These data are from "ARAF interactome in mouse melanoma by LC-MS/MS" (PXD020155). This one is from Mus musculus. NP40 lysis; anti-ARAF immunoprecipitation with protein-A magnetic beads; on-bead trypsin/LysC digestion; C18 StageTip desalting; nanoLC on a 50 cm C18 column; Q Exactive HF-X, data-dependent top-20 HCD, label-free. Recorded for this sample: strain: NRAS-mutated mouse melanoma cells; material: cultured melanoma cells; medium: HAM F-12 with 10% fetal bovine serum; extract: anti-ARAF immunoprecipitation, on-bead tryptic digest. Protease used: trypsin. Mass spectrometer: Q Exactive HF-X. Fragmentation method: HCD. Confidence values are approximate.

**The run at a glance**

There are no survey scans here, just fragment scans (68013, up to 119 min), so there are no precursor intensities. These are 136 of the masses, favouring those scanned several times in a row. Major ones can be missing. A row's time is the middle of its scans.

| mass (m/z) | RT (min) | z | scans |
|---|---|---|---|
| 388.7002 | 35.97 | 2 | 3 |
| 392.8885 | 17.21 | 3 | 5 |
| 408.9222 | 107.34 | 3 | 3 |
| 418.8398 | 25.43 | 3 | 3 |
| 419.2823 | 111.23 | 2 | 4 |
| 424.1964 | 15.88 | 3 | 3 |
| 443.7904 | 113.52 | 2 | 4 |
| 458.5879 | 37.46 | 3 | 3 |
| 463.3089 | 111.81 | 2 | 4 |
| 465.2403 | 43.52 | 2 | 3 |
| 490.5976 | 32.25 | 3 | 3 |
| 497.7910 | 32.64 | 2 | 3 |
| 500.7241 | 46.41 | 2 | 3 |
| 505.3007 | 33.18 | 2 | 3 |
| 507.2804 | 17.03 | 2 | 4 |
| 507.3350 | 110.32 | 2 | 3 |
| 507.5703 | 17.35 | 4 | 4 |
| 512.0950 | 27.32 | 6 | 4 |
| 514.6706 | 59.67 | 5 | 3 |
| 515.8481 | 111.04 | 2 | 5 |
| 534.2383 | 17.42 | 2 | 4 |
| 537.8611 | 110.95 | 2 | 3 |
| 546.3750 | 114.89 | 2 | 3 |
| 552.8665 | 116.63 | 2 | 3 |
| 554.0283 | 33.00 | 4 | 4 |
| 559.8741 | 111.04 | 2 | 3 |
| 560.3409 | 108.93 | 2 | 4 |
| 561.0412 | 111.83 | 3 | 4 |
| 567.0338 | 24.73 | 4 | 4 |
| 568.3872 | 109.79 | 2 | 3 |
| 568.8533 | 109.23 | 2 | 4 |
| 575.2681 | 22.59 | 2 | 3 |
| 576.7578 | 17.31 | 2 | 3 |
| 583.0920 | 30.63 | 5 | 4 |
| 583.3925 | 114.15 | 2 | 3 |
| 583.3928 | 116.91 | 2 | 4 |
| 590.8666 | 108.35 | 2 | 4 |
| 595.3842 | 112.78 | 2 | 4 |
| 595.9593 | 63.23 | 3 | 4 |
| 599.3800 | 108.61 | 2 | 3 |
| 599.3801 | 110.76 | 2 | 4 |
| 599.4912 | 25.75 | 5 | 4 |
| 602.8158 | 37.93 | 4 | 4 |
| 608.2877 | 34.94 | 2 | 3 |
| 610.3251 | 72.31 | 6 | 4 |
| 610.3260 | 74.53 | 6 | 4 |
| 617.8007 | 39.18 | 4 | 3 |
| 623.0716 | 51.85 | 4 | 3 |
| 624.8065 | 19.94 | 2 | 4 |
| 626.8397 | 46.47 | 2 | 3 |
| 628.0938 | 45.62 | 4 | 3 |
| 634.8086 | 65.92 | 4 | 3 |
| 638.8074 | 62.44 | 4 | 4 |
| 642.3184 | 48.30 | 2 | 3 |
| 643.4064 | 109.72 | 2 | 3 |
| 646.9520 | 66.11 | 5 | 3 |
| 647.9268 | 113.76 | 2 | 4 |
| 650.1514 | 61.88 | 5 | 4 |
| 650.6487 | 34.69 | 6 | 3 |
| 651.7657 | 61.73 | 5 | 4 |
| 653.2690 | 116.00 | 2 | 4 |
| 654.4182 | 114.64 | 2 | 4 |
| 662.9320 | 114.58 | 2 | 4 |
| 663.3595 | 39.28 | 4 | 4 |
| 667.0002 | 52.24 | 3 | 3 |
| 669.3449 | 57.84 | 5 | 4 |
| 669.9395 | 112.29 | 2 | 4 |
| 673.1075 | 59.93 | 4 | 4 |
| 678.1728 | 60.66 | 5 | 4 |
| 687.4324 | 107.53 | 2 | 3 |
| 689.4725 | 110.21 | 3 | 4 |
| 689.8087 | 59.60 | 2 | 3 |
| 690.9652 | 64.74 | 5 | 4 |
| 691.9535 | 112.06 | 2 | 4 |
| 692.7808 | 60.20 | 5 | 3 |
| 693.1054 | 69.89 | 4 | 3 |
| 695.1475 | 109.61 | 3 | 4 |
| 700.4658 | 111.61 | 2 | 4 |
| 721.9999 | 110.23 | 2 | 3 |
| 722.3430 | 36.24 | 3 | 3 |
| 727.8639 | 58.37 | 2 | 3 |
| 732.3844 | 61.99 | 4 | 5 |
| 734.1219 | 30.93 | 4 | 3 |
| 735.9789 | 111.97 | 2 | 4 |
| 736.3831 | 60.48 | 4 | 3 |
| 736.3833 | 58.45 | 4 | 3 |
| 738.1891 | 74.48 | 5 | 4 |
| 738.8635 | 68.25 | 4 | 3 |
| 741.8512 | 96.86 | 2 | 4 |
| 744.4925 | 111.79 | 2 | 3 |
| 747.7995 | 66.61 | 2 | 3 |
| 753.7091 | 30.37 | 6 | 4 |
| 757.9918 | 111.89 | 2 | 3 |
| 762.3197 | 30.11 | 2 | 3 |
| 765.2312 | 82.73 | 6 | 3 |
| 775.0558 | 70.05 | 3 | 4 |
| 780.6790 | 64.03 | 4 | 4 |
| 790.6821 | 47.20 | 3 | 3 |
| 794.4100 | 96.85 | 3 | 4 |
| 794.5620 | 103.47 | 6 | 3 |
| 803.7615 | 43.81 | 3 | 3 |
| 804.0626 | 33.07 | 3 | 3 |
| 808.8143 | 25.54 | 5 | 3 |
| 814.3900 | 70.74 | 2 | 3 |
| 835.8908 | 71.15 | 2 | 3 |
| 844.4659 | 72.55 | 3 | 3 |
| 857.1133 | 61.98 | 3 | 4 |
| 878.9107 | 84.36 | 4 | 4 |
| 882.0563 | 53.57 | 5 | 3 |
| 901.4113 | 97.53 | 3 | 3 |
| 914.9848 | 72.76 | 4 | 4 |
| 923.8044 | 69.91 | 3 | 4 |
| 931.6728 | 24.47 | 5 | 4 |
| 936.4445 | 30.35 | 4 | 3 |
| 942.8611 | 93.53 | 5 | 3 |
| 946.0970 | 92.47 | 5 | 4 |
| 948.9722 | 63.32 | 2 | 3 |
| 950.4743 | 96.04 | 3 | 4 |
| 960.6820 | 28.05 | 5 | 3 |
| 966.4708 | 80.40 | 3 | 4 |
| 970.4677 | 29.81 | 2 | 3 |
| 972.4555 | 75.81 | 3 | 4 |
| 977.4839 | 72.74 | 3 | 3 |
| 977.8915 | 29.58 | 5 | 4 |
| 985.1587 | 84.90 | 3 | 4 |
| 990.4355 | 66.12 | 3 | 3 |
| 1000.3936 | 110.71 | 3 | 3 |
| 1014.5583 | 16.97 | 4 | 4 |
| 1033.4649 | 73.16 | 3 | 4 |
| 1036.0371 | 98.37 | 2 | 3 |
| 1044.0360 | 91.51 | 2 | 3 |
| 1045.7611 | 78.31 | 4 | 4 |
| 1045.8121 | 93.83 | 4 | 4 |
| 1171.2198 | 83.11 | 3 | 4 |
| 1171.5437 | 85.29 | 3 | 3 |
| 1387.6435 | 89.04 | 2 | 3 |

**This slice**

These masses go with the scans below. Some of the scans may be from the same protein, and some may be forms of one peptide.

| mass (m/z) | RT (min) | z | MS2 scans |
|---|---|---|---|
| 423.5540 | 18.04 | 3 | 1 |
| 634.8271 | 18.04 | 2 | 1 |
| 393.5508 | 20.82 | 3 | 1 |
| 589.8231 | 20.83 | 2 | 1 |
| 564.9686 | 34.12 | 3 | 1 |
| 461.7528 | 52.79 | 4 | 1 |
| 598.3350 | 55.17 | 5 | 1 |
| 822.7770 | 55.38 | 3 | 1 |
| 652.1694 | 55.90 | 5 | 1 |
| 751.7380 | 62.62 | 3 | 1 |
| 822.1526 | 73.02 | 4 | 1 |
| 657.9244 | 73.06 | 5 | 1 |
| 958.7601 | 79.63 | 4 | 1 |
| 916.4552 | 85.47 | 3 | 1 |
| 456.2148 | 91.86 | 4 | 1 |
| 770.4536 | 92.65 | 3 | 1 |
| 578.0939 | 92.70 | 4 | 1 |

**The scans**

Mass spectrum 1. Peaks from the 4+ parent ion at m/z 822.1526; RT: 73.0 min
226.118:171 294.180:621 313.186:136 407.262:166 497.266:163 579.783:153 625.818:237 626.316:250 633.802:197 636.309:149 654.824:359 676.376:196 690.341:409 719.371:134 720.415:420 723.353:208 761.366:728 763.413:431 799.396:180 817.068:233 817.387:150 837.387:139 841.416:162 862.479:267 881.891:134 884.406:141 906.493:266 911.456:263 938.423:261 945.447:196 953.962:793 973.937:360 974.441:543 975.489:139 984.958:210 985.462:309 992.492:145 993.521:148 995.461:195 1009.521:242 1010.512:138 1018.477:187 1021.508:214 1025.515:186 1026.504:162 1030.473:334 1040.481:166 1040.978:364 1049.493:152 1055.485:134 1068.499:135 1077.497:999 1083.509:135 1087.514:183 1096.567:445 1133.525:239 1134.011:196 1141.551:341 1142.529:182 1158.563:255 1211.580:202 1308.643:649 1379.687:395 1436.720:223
ID: HVRDVIWSQEEPQNMGPWSFVSPRFEK
Estimated confidence: very likely
Could also be: none
From: 2-oxoadipate dehydrogenase complex component E1 (Dhtkd1, A2ATU0)
Interpreted peaks:
- 497.266: b8++
- 625.818: b10++
- 626.316: b10++ 13C
- 636.309: b16+++
- 676.376: y5+
- 690.341: b11++
- 720.415: b6+
- 763.413: y6+
- 841.416: y14++
- 862.479: y7+
- 906.493: b7+
- 945.447: b16-NH3++
- 953.962: b16++
- 993.521: b8+
- 1018.477: y17++
- 1096.567: y9+
- 1379.687: b11+
- 1436.720: y12+

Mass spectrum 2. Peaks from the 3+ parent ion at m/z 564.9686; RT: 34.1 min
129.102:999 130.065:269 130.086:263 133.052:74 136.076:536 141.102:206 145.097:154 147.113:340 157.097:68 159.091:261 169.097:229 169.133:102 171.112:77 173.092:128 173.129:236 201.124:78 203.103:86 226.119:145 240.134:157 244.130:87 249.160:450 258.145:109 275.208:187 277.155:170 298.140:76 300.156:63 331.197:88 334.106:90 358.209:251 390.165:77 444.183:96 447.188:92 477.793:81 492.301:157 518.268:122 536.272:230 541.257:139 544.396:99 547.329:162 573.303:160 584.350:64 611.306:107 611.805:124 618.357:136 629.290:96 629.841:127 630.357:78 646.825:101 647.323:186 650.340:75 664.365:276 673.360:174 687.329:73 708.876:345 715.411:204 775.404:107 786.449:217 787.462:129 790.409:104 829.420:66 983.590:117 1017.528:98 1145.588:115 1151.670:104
ID: LYASLGANDEDIRKK
Estimated confidence: near certain
Could also be: none
From: Isoform 2 of Armadillo repeat-containing protein 8 (Armc8, Q9DBR3-2) (or a close relative)
Interpreted peaks:
- 129.102: y1-H2O+
- 130.086: y1-NH3+
- 136.076: immonium Y
- 147.113: y1+
- 240.134: internal SLG-H2O
- 249.160: a2+
- 258.145: internal SLG
- 275.208: y2+
- 277.155: b2+
- 536.272: y9-NH3++
- 544.396: y4+
- 573.303: y10++
- 629.841: y11++
- 673.360: y12++
- 708.876: y13++
- 790.409: b8+
- 1017.528: y8+
- 1145.588: y10+

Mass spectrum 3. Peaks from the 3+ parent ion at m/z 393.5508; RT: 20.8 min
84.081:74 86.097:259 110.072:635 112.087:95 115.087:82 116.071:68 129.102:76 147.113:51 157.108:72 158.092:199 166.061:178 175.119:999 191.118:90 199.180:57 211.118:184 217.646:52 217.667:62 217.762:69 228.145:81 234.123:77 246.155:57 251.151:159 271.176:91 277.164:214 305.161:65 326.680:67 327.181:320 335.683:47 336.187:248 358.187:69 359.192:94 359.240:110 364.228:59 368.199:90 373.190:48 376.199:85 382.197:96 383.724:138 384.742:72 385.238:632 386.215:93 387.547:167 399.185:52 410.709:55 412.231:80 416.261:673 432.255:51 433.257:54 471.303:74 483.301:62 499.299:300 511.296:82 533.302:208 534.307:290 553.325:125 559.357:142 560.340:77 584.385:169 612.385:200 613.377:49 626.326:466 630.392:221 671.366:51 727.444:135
ID: ARPSVDHGLAR
Estimated confidence: near certain
Could also be: none
From: 2-oxoadipate dehydrogenase complex component E1 (Dhtkd1, A2ATU0)
Interpreted peaks:
- 86.097: immonium L/I
- 110.072: immonium H
- 112.087: immonium R-NH3
- 157.108: y1-H2O+
- 158.092: y1-NH3+
- 175.119: y1+
- 211.118: b2-NH3+
- 228.145: b2+
- 246.155: y2+
- 277.164: y5++
- 359.240: y3+
- 373.190: b7-H2O++
- 382.197: b7++
- 387.547: parent-H2O+++
- 399.185: internal PSVD
- 410.709: b8++
- 412.231: b4+
- 416.261: y4+
- 483.301: a5+
- 511.296: b5+
- 553.325: y5+
- 626.326: b6+

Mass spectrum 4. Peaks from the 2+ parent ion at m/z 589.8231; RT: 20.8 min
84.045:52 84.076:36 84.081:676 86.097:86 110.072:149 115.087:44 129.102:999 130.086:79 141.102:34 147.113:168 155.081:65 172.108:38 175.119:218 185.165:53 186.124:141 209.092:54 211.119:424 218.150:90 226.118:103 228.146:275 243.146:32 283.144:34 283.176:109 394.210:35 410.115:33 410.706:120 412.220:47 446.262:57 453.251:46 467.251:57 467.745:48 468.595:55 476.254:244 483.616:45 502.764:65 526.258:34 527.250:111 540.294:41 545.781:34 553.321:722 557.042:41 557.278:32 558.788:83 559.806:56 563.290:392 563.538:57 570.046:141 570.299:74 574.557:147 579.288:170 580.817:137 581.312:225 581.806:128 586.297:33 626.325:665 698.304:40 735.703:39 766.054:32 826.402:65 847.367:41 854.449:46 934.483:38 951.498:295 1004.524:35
The same neutral mass as scan 3, at another charge and at about the same time. Recurring here: that scan's b2+, b6+, b8++, y1+ and y5+.
ID: ARPSVDHGLAR
Estimated confidence: near certain
Could also be: none
From: 2-oxoadipate dehydrogenase complex component E1 (Dhtkd1, A2ATU0)
Interpreted peaks:
- 86.097: immonium L/I
- 110.072: immonium H
- 175.119: y1+
- 211.119: b2-NH3+
- 228.146: b2+
- 410.706: b8++
- 467.251: b9++
- 467.745: y9-NH3++
- 476.254: y9++
- 502.764: b10++
- 553.321: y5+
- 580.817: parent-H2O++
- 581.312: parent-NH3++
- 626.325: b6+
- 854.449: y8+
- 934.483: y9-NH3+
- 951.498: y9+
- 1004.524: b10+

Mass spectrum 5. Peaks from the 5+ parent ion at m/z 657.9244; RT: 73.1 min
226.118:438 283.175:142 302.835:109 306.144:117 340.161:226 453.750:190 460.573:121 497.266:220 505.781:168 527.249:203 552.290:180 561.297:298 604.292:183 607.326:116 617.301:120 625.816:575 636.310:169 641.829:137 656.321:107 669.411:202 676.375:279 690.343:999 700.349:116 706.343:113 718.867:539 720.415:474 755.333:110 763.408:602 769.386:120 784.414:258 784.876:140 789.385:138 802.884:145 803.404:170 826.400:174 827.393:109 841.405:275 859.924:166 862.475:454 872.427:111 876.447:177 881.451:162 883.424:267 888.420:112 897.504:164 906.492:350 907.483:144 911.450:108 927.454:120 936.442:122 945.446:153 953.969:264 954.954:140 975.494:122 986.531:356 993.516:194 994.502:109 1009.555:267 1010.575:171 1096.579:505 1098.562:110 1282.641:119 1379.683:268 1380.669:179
Same neutral mass as scan 1, in a different charge state and at about the same time. The peaks in common include scan 1's b11+, b11++, b16+++, y5+, y6+, y7+, y9+ and y14++.
ID: HVRDVIWSQEEPQNMGPWSFVSPRFEK
Estimated confidence: near certain
Could also be: none
From: 2-oxoadipate dehydrogenase complex component E1 (Dhtkd1, A2ATU0)
Interpreted peaks:
- 226.118: internal PQ
- 302.835: b7+++
- 340.161: internal PQN
- 453.750: b7++
- 460.573: y11+++
- 497.266: b8++
- 552.290: b9-H2O++
- 561.297: b9++
- 607.326: b5+
- 617.301: b15+++
- 625.816: b10++
- 636.310: b16+++
- 641.829: y10++
- 676.375: y5+
- 690.343: b11++
- 718.867: y12++
- 720.415: b6+
- 763.408: y6+
- 802.884: b13++
- 841.405: y14++
- 859.924: b14++
- 862.475: y7+
- 906.492: b7+
- 945.446: b16-NH3++
- 953.969: y16++
- 993.516: b8+
- 1009.555: y8+
- 1096.579: y9+
- 1282.641: y10+
- 1379.683: b11+
- 1380.669: y23-H2O++

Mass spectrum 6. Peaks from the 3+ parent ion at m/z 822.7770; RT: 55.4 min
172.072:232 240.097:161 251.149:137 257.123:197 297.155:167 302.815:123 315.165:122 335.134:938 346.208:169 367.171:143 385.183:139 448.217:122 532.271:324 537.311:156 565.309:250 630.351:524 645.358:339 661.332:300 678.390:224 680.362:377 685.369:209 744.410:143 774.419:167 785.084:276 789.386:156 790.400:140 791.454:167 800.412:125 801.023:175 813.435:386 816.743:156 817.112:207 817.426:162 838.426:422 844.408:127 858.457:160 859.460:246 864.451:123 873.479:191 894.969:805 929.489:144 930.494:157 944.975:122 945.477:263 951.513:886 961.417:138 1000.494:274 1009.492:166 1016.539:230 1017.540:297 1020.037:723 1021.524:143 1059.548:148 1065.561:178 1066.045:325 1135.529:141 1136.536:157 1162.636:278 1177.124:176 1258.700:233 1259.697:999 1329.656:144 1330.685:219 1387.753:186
ID: IGGSIHLIVNNQLGYTTPAERGR
Estimated confidence: very likely
Could also be: none
From: 2-oxoadipate dehydrogenase complex component E1 (Dhtkd1, A2ATU0)
Interpreted peaks:
- 297.155: b4-H2O+
- 315.165: b4+
- 537.311: a6+
- 565.309: b6+
- 678.390: b7+
- 685.369: y6+
- 785.084: y22+++
- 817.112: parent-NH3+++
- 838.426: y15++
- 894.969: y16++
- 951.513: y17++
- 1020.037: y18++
- 1177.124: y22++
- 1330.685: y12-H2O+

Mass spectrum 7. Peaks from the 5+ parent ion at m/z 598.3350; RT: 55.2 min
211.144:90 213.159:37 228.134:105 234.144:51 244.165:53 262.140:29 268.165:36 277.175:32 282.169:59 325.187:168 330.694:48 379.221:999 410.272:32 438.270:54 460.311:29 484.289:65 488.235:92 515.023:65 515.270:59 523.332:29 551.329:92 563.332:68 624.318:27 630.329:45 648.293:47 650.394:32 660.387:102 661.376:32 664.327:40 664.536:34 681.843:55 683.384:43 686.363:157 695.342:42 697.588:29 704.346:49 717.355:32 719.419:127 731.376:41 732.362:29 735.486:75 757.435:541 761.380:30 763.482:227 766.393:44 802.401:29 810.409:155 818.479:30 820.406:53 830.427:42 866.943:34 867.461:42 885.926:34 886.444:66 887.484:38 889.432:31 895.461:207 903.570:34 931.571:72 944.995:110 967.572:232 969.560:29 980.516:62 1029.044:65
ID: LVSRPPLPAPAVGIGTVHQQQHEDILSK
Estimated confidence: near certain
Could also be: none
From: 2-oxoadipate dehydrogenase complex component E1 (Dhtkd1, A2ATU0)
Interpreted peaks:
- 213.159: b2+
- 234.144: y2+
- 268.165: internal PAV
- 277.175: b5++
- 460.311: y4+
- 630.329: y17+++
- 650.394: b6+
- 681.843: y11++
- 686.363: y19+++
- 731.376: y12++
- 735.486: a7+
- 763.482: b7+
- 810.409: y14++
- 866.943: y15++
- 895.461: y16++
- 903.570: a9+
- 931.571: b9+
- 944.995: y17++
- 980.516: y18++
- 1029.044: y19++
Further peaks fit a co-eluting peptide: NLPLPPPPPPR, 2+, precursor 597.85. Ions: b2+ 228.134, b3+ 325.187, b4+ 438.270, y5+ 563.332, y7+ 757.435, y9+ 967.572

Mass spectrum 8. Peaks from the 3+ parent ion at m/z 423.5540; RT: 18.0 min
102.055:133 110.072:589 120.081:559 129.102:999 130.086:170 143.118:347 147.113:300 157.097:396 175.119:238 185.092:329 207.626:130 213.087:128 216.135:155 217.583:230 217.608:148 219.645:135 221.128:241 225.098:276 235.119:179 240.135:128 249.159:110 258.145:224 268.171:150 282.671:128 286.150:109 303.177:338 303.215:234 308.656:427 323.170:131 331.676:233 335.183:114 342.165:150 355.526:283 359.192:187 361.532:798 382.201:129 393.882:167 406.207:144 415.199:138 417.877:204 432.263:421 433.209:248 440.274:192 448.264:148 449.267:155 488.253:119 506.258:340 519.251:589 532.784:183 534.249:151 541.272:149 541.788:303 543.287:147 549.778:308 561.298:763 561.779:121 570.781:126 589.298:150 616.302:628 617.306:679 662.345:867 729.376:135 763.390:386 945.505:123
ID: KETFTTEERK
Estimated confidence: near certain
Could also be: none
From: 2-oxoadipate dehydrogenase complex component E1 (Dhtkd1, A2ATU0)
Interpreted peaks:
- 102.055: immonium E
- 120.081: immonium F
- 129.102: y1-H2O+
- 130.086: y1-NH3+
- 147.113: y1+
- 207.626: y3-H2O++
- 240.135: b2-H2O+
- 258.145: b2+
- 303.215: y2+
- 331.676: y5++
- 342.165: b3-NH3+
- 359.192: b3+
- 382.201: y6++
- 417.877: parent-NH3+++
- 488.253: b4-H2O+
- 506.258: b4+
- 543.287: y4-H2O+
- 561.298: y4+
- 561.779: b9++
- 570.781: y9++
- 589.298: b5-H2O+
- 662.345: y5+
- 763.390: y6+

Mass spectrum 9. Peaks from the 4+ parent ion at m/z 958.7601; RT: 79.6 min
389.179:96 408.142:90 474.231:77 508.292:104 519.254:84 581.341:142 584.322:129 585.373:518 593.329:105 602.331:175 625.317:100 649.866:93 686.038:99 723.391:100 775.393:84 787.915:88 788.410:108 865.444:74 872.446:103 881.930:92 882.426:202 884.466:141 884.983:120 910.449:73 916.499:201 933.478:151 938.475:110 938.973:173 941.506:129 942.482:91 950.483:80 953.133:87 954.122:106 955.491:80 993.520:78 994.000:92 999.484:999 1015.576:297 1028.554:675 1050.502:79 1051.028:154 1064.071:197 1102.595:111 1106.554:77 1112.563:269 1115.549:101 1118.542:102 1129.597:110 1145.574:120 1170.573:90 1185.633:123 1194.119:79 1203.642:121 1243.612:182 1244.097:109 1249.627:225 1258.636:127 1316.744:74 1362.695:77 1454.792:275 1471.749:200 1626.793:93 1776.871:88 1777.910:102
ID: MLLRYPAAVSTLEEMAPGTAFKPVIGDSSVDPKNVK
Estimated confidence: very likely
Could also be: none
From: 2-oxoadipate dehydrogenase complex component E1 (Dhtkd1, A2ATU0)
Interpreted peaks:
- 474.231: internal PGTAF
- 508.292: b9++
- 585.373: y5+
- 593.329: b11-H2O++
- 602.331: b11++
- 649.866: b12-H2O++
- 686.038: y20+++
- 723.391: b13++
- 787.915: b14++
- 788.410: b14++ 13C
- 916.499: b8+
- 1015.576: b9+
- 1028.554: y20++
- 1064.071: y21++
- 1102.595: b10+
- 1115.549: b32+++
- 1129.597: y22++
- 1145.574: y11+
- 1185.633: b11-H2O+
- 1194.119: y23++
- 1203.642: b11+
- 1249.627: y24-H2O++
- 1258.636: y24++
- 1316.744: b12+
- 1454.792: y14+
- 1776.871: b16+

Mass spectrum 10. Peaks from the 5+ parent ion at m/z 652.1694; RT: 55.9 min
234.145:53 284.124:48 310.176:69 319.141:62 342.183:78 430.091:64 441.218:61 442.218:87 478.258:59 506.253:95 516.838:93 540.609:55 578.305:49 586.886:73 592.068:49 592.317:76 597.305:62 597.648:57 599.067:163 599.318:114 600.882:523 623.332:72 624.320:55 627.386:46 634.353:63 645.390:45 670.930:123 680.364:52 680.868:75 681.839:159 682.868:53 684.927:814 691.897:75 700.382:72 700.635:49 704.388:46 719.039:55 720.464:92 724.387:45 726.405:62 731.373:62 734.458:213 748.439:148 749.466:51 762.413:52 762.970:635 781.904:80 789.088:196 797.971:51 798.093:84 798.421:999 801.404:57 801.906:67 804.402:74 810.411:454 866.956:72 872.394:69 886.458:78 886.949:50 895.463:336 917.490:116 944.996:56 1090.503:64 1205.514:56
Relative to scan 7, the neutral mass is about 269.17 Da heavier. Recurring here: scan 7's y2+, y11++, y12++, y14++, y15++, y16++ and y17++.
ID: LRLVSRPPLPAPAVGIGTVHQQQHEDILSK
Estimated confidence: very likely
Could also be: none
From: 2-oxoadipate dehydrogenase complex component E1 (Dhtkd1, A2ATU0)
Interpreted peaks:
- 234.145: y2+
- 516.838: b9++
- 540.609: y14+++
- 578.305: y15+++
- 597.305: y16+++
- 600.882: b11++
- 681.839: y11++
- 684.927: b13++
- 704.388: y6+
- 731.373: y12++
- 734.458: b14++
- 762.970: b15++
- 781.904: y13++
- 801.404: y14-H2O++
- 801.906: y14-NH3++
- 810.411: y14++
- 866.956: y15++
- 886.458: y16-H2O++
- 886.949: y16-NH3++
- 895.463: y16++
- 944.996: y17++

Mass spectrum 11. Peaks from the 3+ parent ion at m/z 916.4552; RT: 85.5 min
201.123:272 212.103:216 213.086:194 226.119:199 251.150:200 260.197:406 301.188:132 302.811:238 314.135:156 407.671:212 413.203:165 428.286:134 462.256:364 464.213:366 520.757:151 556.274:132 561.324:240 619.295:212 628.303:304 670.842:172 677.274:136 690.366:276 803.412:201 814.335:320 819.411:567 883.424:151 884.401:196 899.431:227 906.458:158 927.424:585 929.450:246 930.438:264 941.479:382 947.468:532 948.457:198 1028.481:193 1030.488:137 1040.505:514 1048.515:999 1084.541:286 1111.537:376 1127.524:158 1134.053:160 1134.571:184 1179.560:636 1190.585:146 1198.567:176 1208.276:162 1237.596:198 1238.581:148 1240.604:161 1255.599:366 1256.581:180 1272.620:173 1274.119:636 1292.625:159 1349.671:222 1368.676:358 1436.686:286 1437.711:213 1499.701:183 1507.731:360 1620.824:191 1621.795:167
ID: SIPDTYAEHLIASGLMTQEEVSDIK
Estimated confidence: near certain
Could also be: none
From: 2-oxoadipate dehydrogenase complex component E1 (Dhtkd1, A2ATU0)
Interpreted peaks:
- 201.123: b2+
- 213.086: internal PD
- 251.150: internal HL
- 260.197: y2+
- 314.135: internal PDT
- 413.203: b4+
- 462.256: y4+
- 561.324: y5+
- 677.274: internal PDTYAE
- 690.366: y6+
- 819.411: y7+
- 929.450: y8-H2O+
- 930.438: y8-NH3+
- 947.468: y8+
- 1048.515: y9+
- 1179.560: y10+
- 1274.119: y23++
- 1349.671: y12+
- 1436.686: y13+
- 1437.711: b14-H2O+
- 1507.731: y14+
- 1620.824: y15+

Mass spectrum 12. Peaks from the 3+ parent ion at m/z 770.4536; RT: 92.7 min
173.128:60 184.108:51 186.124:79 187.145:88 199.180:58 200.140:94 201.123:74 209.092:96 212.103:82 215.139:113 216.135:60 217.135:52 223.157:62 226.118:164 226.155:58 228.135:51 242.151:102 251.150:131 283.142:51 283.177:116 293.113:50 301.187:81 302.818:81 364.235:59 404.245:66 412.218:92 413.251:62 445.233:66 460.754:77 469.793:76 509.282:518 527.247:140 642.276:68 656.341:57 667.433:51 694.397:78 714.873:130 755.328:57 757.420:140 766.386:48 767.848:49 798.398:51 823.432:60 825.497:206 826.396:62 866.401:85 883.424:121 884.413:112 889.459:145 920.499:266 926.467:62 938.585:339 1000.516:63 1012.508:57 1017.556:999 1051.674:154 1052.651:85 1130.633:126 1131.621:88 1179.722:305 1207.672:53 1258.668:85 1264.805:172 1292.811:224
ID: GRLNLLTGLLQLPPELMFRK
Estimated confidence: very likely
Could also be: none
From: 2-oxoadipate dehydrogenase complex component E1 (Dhtkd1, A2ATU0)
Interpreted peaks:
- 187.145: internal LT-CO
- 200.140: internal LN-CO
- 215.139: internal LT
- 217.135: y3-NH3++
- 228.135: internal LN
- 242.151: internal LQ
- 404.245: b8-H2O++
- 413.251: b8++
- 460.754: y7++
- 469.793: b9++
- 509.282: y8++
- 667.433: b6+
- 694.397: y5+
- 825.497: b8+
- 920.499: y7+
- 938.585: b9+
- 1000.516: y8-NH3+
- 1017.556: y8+
- 1051.674: b10+
- 1130.633: y9+
- 1179.722: b11+
- 1264.805: a12+
- 1292.811: b12+

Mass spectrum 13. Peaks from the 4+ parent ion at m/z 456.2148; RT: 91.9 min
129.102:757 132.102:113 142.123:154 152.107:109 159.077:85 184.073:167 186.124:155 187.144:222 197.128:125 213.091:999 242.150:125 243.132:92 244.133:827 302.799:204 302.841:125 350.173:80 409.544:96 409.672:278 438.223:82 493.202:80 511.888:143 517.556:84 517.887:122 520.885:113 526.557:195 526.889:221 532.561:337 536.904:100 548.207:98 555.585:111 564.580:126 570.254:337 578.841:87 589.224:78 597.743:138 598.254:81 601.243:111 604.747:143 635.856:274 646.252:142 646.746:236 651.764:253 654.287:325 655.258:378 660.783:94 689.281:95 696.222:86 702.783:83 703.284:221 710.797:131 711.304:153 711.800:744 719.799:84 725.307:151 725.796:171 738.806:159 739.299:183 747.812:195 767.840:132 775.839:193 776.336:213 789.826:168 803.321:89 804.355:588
ID: unknown

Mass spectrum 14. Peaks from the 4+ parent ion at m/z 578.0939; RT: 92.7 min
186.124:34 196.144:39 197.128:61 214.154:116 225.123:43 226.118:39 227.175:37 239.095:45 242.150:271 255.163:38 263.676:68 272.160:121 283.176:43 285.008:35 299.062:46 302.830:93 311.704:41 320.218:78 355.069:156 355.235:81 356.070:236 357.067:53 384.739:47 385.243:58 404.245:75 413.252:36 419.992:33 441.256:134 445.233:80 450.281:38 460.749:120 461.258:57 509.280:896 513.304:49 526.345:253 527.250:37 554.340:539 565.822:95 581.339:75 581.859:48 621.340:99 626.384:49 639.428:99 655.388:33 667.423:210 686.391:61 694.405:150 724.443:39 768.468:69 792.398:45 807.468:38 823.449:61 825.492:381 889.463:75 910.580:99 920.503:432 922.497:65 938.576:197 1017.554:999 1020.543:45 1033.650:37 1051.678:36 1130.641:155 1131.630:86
The same neutral mass as scan 12, in a different charge state and at about the same time. Shared peaks include that scan's b8+, b8++, b9+, y5+, y7+, y8+, y8++ and y9+.
ID: GRLNLLTGLLQLPPELMFRK
Estimated confidence: near certain
Could also be: none
From: 2-oxoadipate dehydrogenase complex component E1 (Dhtkd1, A2ATU0)
Interpreted peaks:
- 214.154: internal LQ-CO
- 227.175: internal LL
- 242.150: internal LQ
- 272.160: internal LTG
- 355.235: internal LLQ
- 384.739: b7++
- 385.243: internal LLTG
- 404.245: b8-H2O++
- 413.252: b8++
- 441.256: b4+
- 450.281: y3+
- 509.280: y8++
- 526.345: a5+
- 554.340: b5+
- 565.822: y9++
- 621.340: y10-NH3++
- 639.428: a6+
- 667.423: b6+
- 686.391: y11++
- 694.405: y5+
- 768.468: b7+
- 823.449: y6+
- 825.492: b8+
- 910.580: a9+
- 920.503: y7+
- 938.576: b9+
- 1017.554: y8+
- 1033.650: b10-H2O+
- 1130.641: y9+

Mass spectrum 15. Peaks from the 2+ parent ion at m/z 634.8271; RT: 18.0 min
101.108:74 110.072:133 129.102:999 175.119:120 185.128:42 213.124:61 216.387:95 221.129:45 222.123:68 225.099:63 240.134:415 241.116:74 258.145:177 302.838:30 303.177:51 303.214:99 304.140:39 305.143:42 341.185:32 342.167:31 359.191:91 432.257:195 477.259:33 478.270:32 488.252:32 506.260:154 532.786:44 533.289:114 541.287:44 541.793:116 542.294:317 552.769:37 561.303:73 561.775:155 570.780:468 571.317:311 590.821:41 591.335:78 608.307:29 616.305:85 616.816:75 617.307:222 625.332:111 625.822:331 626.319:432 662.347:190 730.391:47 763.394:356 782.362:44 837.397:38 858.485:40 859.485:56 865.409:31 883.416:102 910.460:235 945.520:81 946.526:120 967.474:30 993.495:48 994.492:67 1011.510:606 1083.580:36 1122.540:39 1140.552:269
The same neutral mass as scan 8, at another charge and at about the same time. Recurring here: scan 8's b3+, b4+, b9++, y2+, y4+, y5+, y6+ and y9++.
ID: KETFTTEERK
Estimated confidence: near certain
Could also be: none
From: 2-oxoadipate dehydrogenase complex component E1 (Dhtkd1, A2ATU0)
Interpreted peaks:
- 101.108: a1+
- 129.102: y1-H2O+
- 240.134: b2-H2O+
- 241.116: b2-NH3+
- 258.145: b2+
- 303.214: y2+
- 341.185: b3-H2O+
- 342.167: b3-NH3+
- 359.191: b3+
- 432.257: y3+
- 488.252: b4-H2O+
- 506.260: b4+
- 552.769: b9-H2O++
- 561.303: y4+
- 561.775: b9++
- 570.780: y9++
- 625.822: parent-H2O++
- 626.319: parent-NH3++
- 662.347: y5+
- 763.394: y6+
- 837.397: b7+
- 910.460: y7+
- 993.495: y8-H2O+
- 994.492: y8-NH3+
- 1011.510: y8+
- 1122.540: b9+
- 1140.552: y9+

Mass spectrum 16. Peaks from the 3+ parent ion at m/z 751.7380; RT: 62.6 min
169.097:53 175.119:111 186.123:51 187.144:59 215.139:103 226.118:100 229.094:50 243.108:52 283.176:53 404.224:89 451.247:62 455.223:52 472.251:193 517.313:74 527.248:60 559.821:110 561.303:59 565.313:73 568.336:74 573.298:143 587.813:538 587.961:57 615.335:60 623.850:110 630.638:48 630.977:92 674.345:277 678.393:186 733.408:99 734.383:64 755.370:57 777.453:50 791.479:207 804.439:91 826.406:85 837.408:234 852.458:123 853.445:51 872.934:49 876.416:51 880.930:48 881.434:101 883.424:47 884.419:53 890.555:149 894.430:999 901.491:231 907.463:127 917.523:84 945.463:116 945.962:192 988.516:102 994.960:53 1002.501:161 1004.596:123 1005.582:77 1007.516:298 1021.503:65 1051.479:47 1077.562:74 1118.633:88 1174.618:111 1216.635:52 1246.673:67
Relative to scan 6, the neutral mass is about 213.12 Da lighter. Recurring here: scan 6's b6+ and b7+. Shifted by that mass: that scan's y6+ to 472.251 (y4+ here).
ID: IGGSIHLIVNNQLGYTTPAER
Estimated confidence: near certain
Could also be: none
From: 2-oxoadipate dehydrogenase complex component E1 (Dhtkd1, A2ATU0)
Interpreted peaks:
- 169.097: internal PA
- 175.119: y1+
- 229.094: internal NN
- 243.108: internal NQ
- 455.223: y4-NH3+
- 472.251: y4+
- 559.821: b11++
- 565.313: b6+
- 573.298: y5+
- 615.335: b12-NH3++
- 623.850: b12++
- 674.345: y6+
- 678.393: b7+
- 791.479: b8+
- 837.408: y7+
- 876.416: y8-H2O+
- 890.555: b9+
- 894.430: y8+
- 1004.596: b10+
- 1007.516: y9+
- 1118.633: b11+
- 1246.673: b12+

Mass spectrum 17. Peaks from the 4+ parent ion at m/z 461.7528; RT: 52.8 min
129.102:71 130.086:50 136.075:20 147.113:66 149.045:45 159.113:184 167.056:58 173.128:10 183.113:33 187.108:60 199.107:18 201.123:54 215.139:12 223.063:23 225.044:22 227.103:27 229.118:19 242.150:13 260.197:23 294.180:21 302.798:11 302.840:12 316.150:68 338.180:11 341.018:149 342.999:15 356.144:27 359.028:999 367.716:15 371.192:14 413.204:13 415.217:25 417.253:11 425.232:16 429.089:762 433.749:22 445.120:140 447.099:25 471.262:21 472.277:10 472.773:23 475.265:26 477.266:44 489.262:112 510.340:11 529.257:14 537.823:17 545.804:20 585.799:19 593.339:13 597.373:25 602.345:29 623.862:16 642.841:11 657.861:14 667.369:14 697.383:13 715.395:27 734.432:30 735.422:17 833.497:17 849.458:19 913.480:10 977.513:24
ID: SVEVPEELQVHSHLLK
Estimated confidence: near certain
Could also be: none
From: 2-oxoadipate dehydrogenase complex component E1 (Dhtkd1, A2ATU0)
Interpreted peaks:
- 129.102: y1-H2O+
- 130.086: y1-NH3+
- 147.113: y1+
- 159.113: a2+
- 187.108: b2+
- 260.197: y2+
- 316.150: b3+
- 338.180: internal SHL
- 356.144: internal PEE
- 367.716: y6++
- 371.192: internal ELQ
- 415.217: b4+
- 417.253: y7++
- 472.277: y8-H2O++
- 472.773: y8-NH3++
- 477.266: y12+++
- 510.340: y4+
- 537.823: y9++
- 593.339: y10-H2O++
- 597.373: y5+
- 602.345: y10++
- 657.861: y11-H2O++
- 715.395: y12++
- 734.432: y6+
- 833.497: y7+

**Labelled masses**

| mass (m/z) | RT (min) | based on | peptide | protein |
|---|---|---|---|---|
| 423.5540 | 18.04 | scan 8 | KETFTTEERK | Dhtkd1 |
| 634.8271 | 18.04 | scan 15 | KETFTTEERK | Dhtkd1 |
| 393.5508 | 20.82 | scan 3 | ARPSVDHGLAR | Dhtkd1 |
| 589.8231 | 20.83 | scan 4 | ARPSVDHGLAR | Dhtkd1 |
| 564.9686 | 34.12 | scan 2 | LYASLGANDEDIRKK | Armc8 (or a close relative) |
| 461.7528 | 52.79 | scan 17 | SVEVPEELQVHSHLLK | Dhtkd1 |
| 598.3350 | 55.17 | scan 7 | LVSRPPLPAPAVGIGTVHQQQHEDILSK | Dhtkd1 |
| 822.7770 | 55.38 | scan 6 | IGGSIHLIVNNQLGYTTPAERGR | Dhtkd1 |
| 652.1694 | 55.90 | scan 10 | LRLVSRPPLPAPAVGIGTVHQQQHEDILSK | Dhtkd1 |
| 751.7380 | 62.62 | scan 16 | IGGSIHLIVNNQLGYTTPAER | Dhtkd1 |
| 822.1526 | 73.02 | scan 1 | HVRDVIWSQEEPQNMGPWSFVSPRFEK | Dhtkd1 |
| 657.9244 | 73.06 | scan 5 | HVRDVIWSQEEPQNMGPWSFVSPRFEK | Dhtkd1 |
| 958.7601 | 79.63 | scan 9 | MLLRYPAAVSTLEEMAPGTAFKPVIGDSSVDPKNVK | Dhtkd1 |
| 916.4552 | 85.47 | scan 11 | SIPDTYAEHLIASGLMTQEEVSDIK | Dhtkd1 |
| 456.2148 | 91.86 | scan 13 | unassigned | - |
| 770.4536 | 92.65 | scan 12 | GRLNLLTGLLQLPPELMFRK | Dhtkd1 |
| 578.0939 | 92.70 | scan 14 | GRLNLLTGLLQLPPELMFRK | Dhtkd1 |

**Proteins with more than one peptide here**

- Scans 1, 3, 4, 5, 6, 7, 8, 9, 10, 11, 12, 14, 15, 16 and 17: 11 peptides of 2-oxoadipate dehydrogenase complex component E1 (Dhtkd1, A2ATU0). These scans cover residues 49-59, 156-165, 226-245, 357-379, 458-482, 539-554, 769-804, 856-882 and 888-917 of its 921 residues.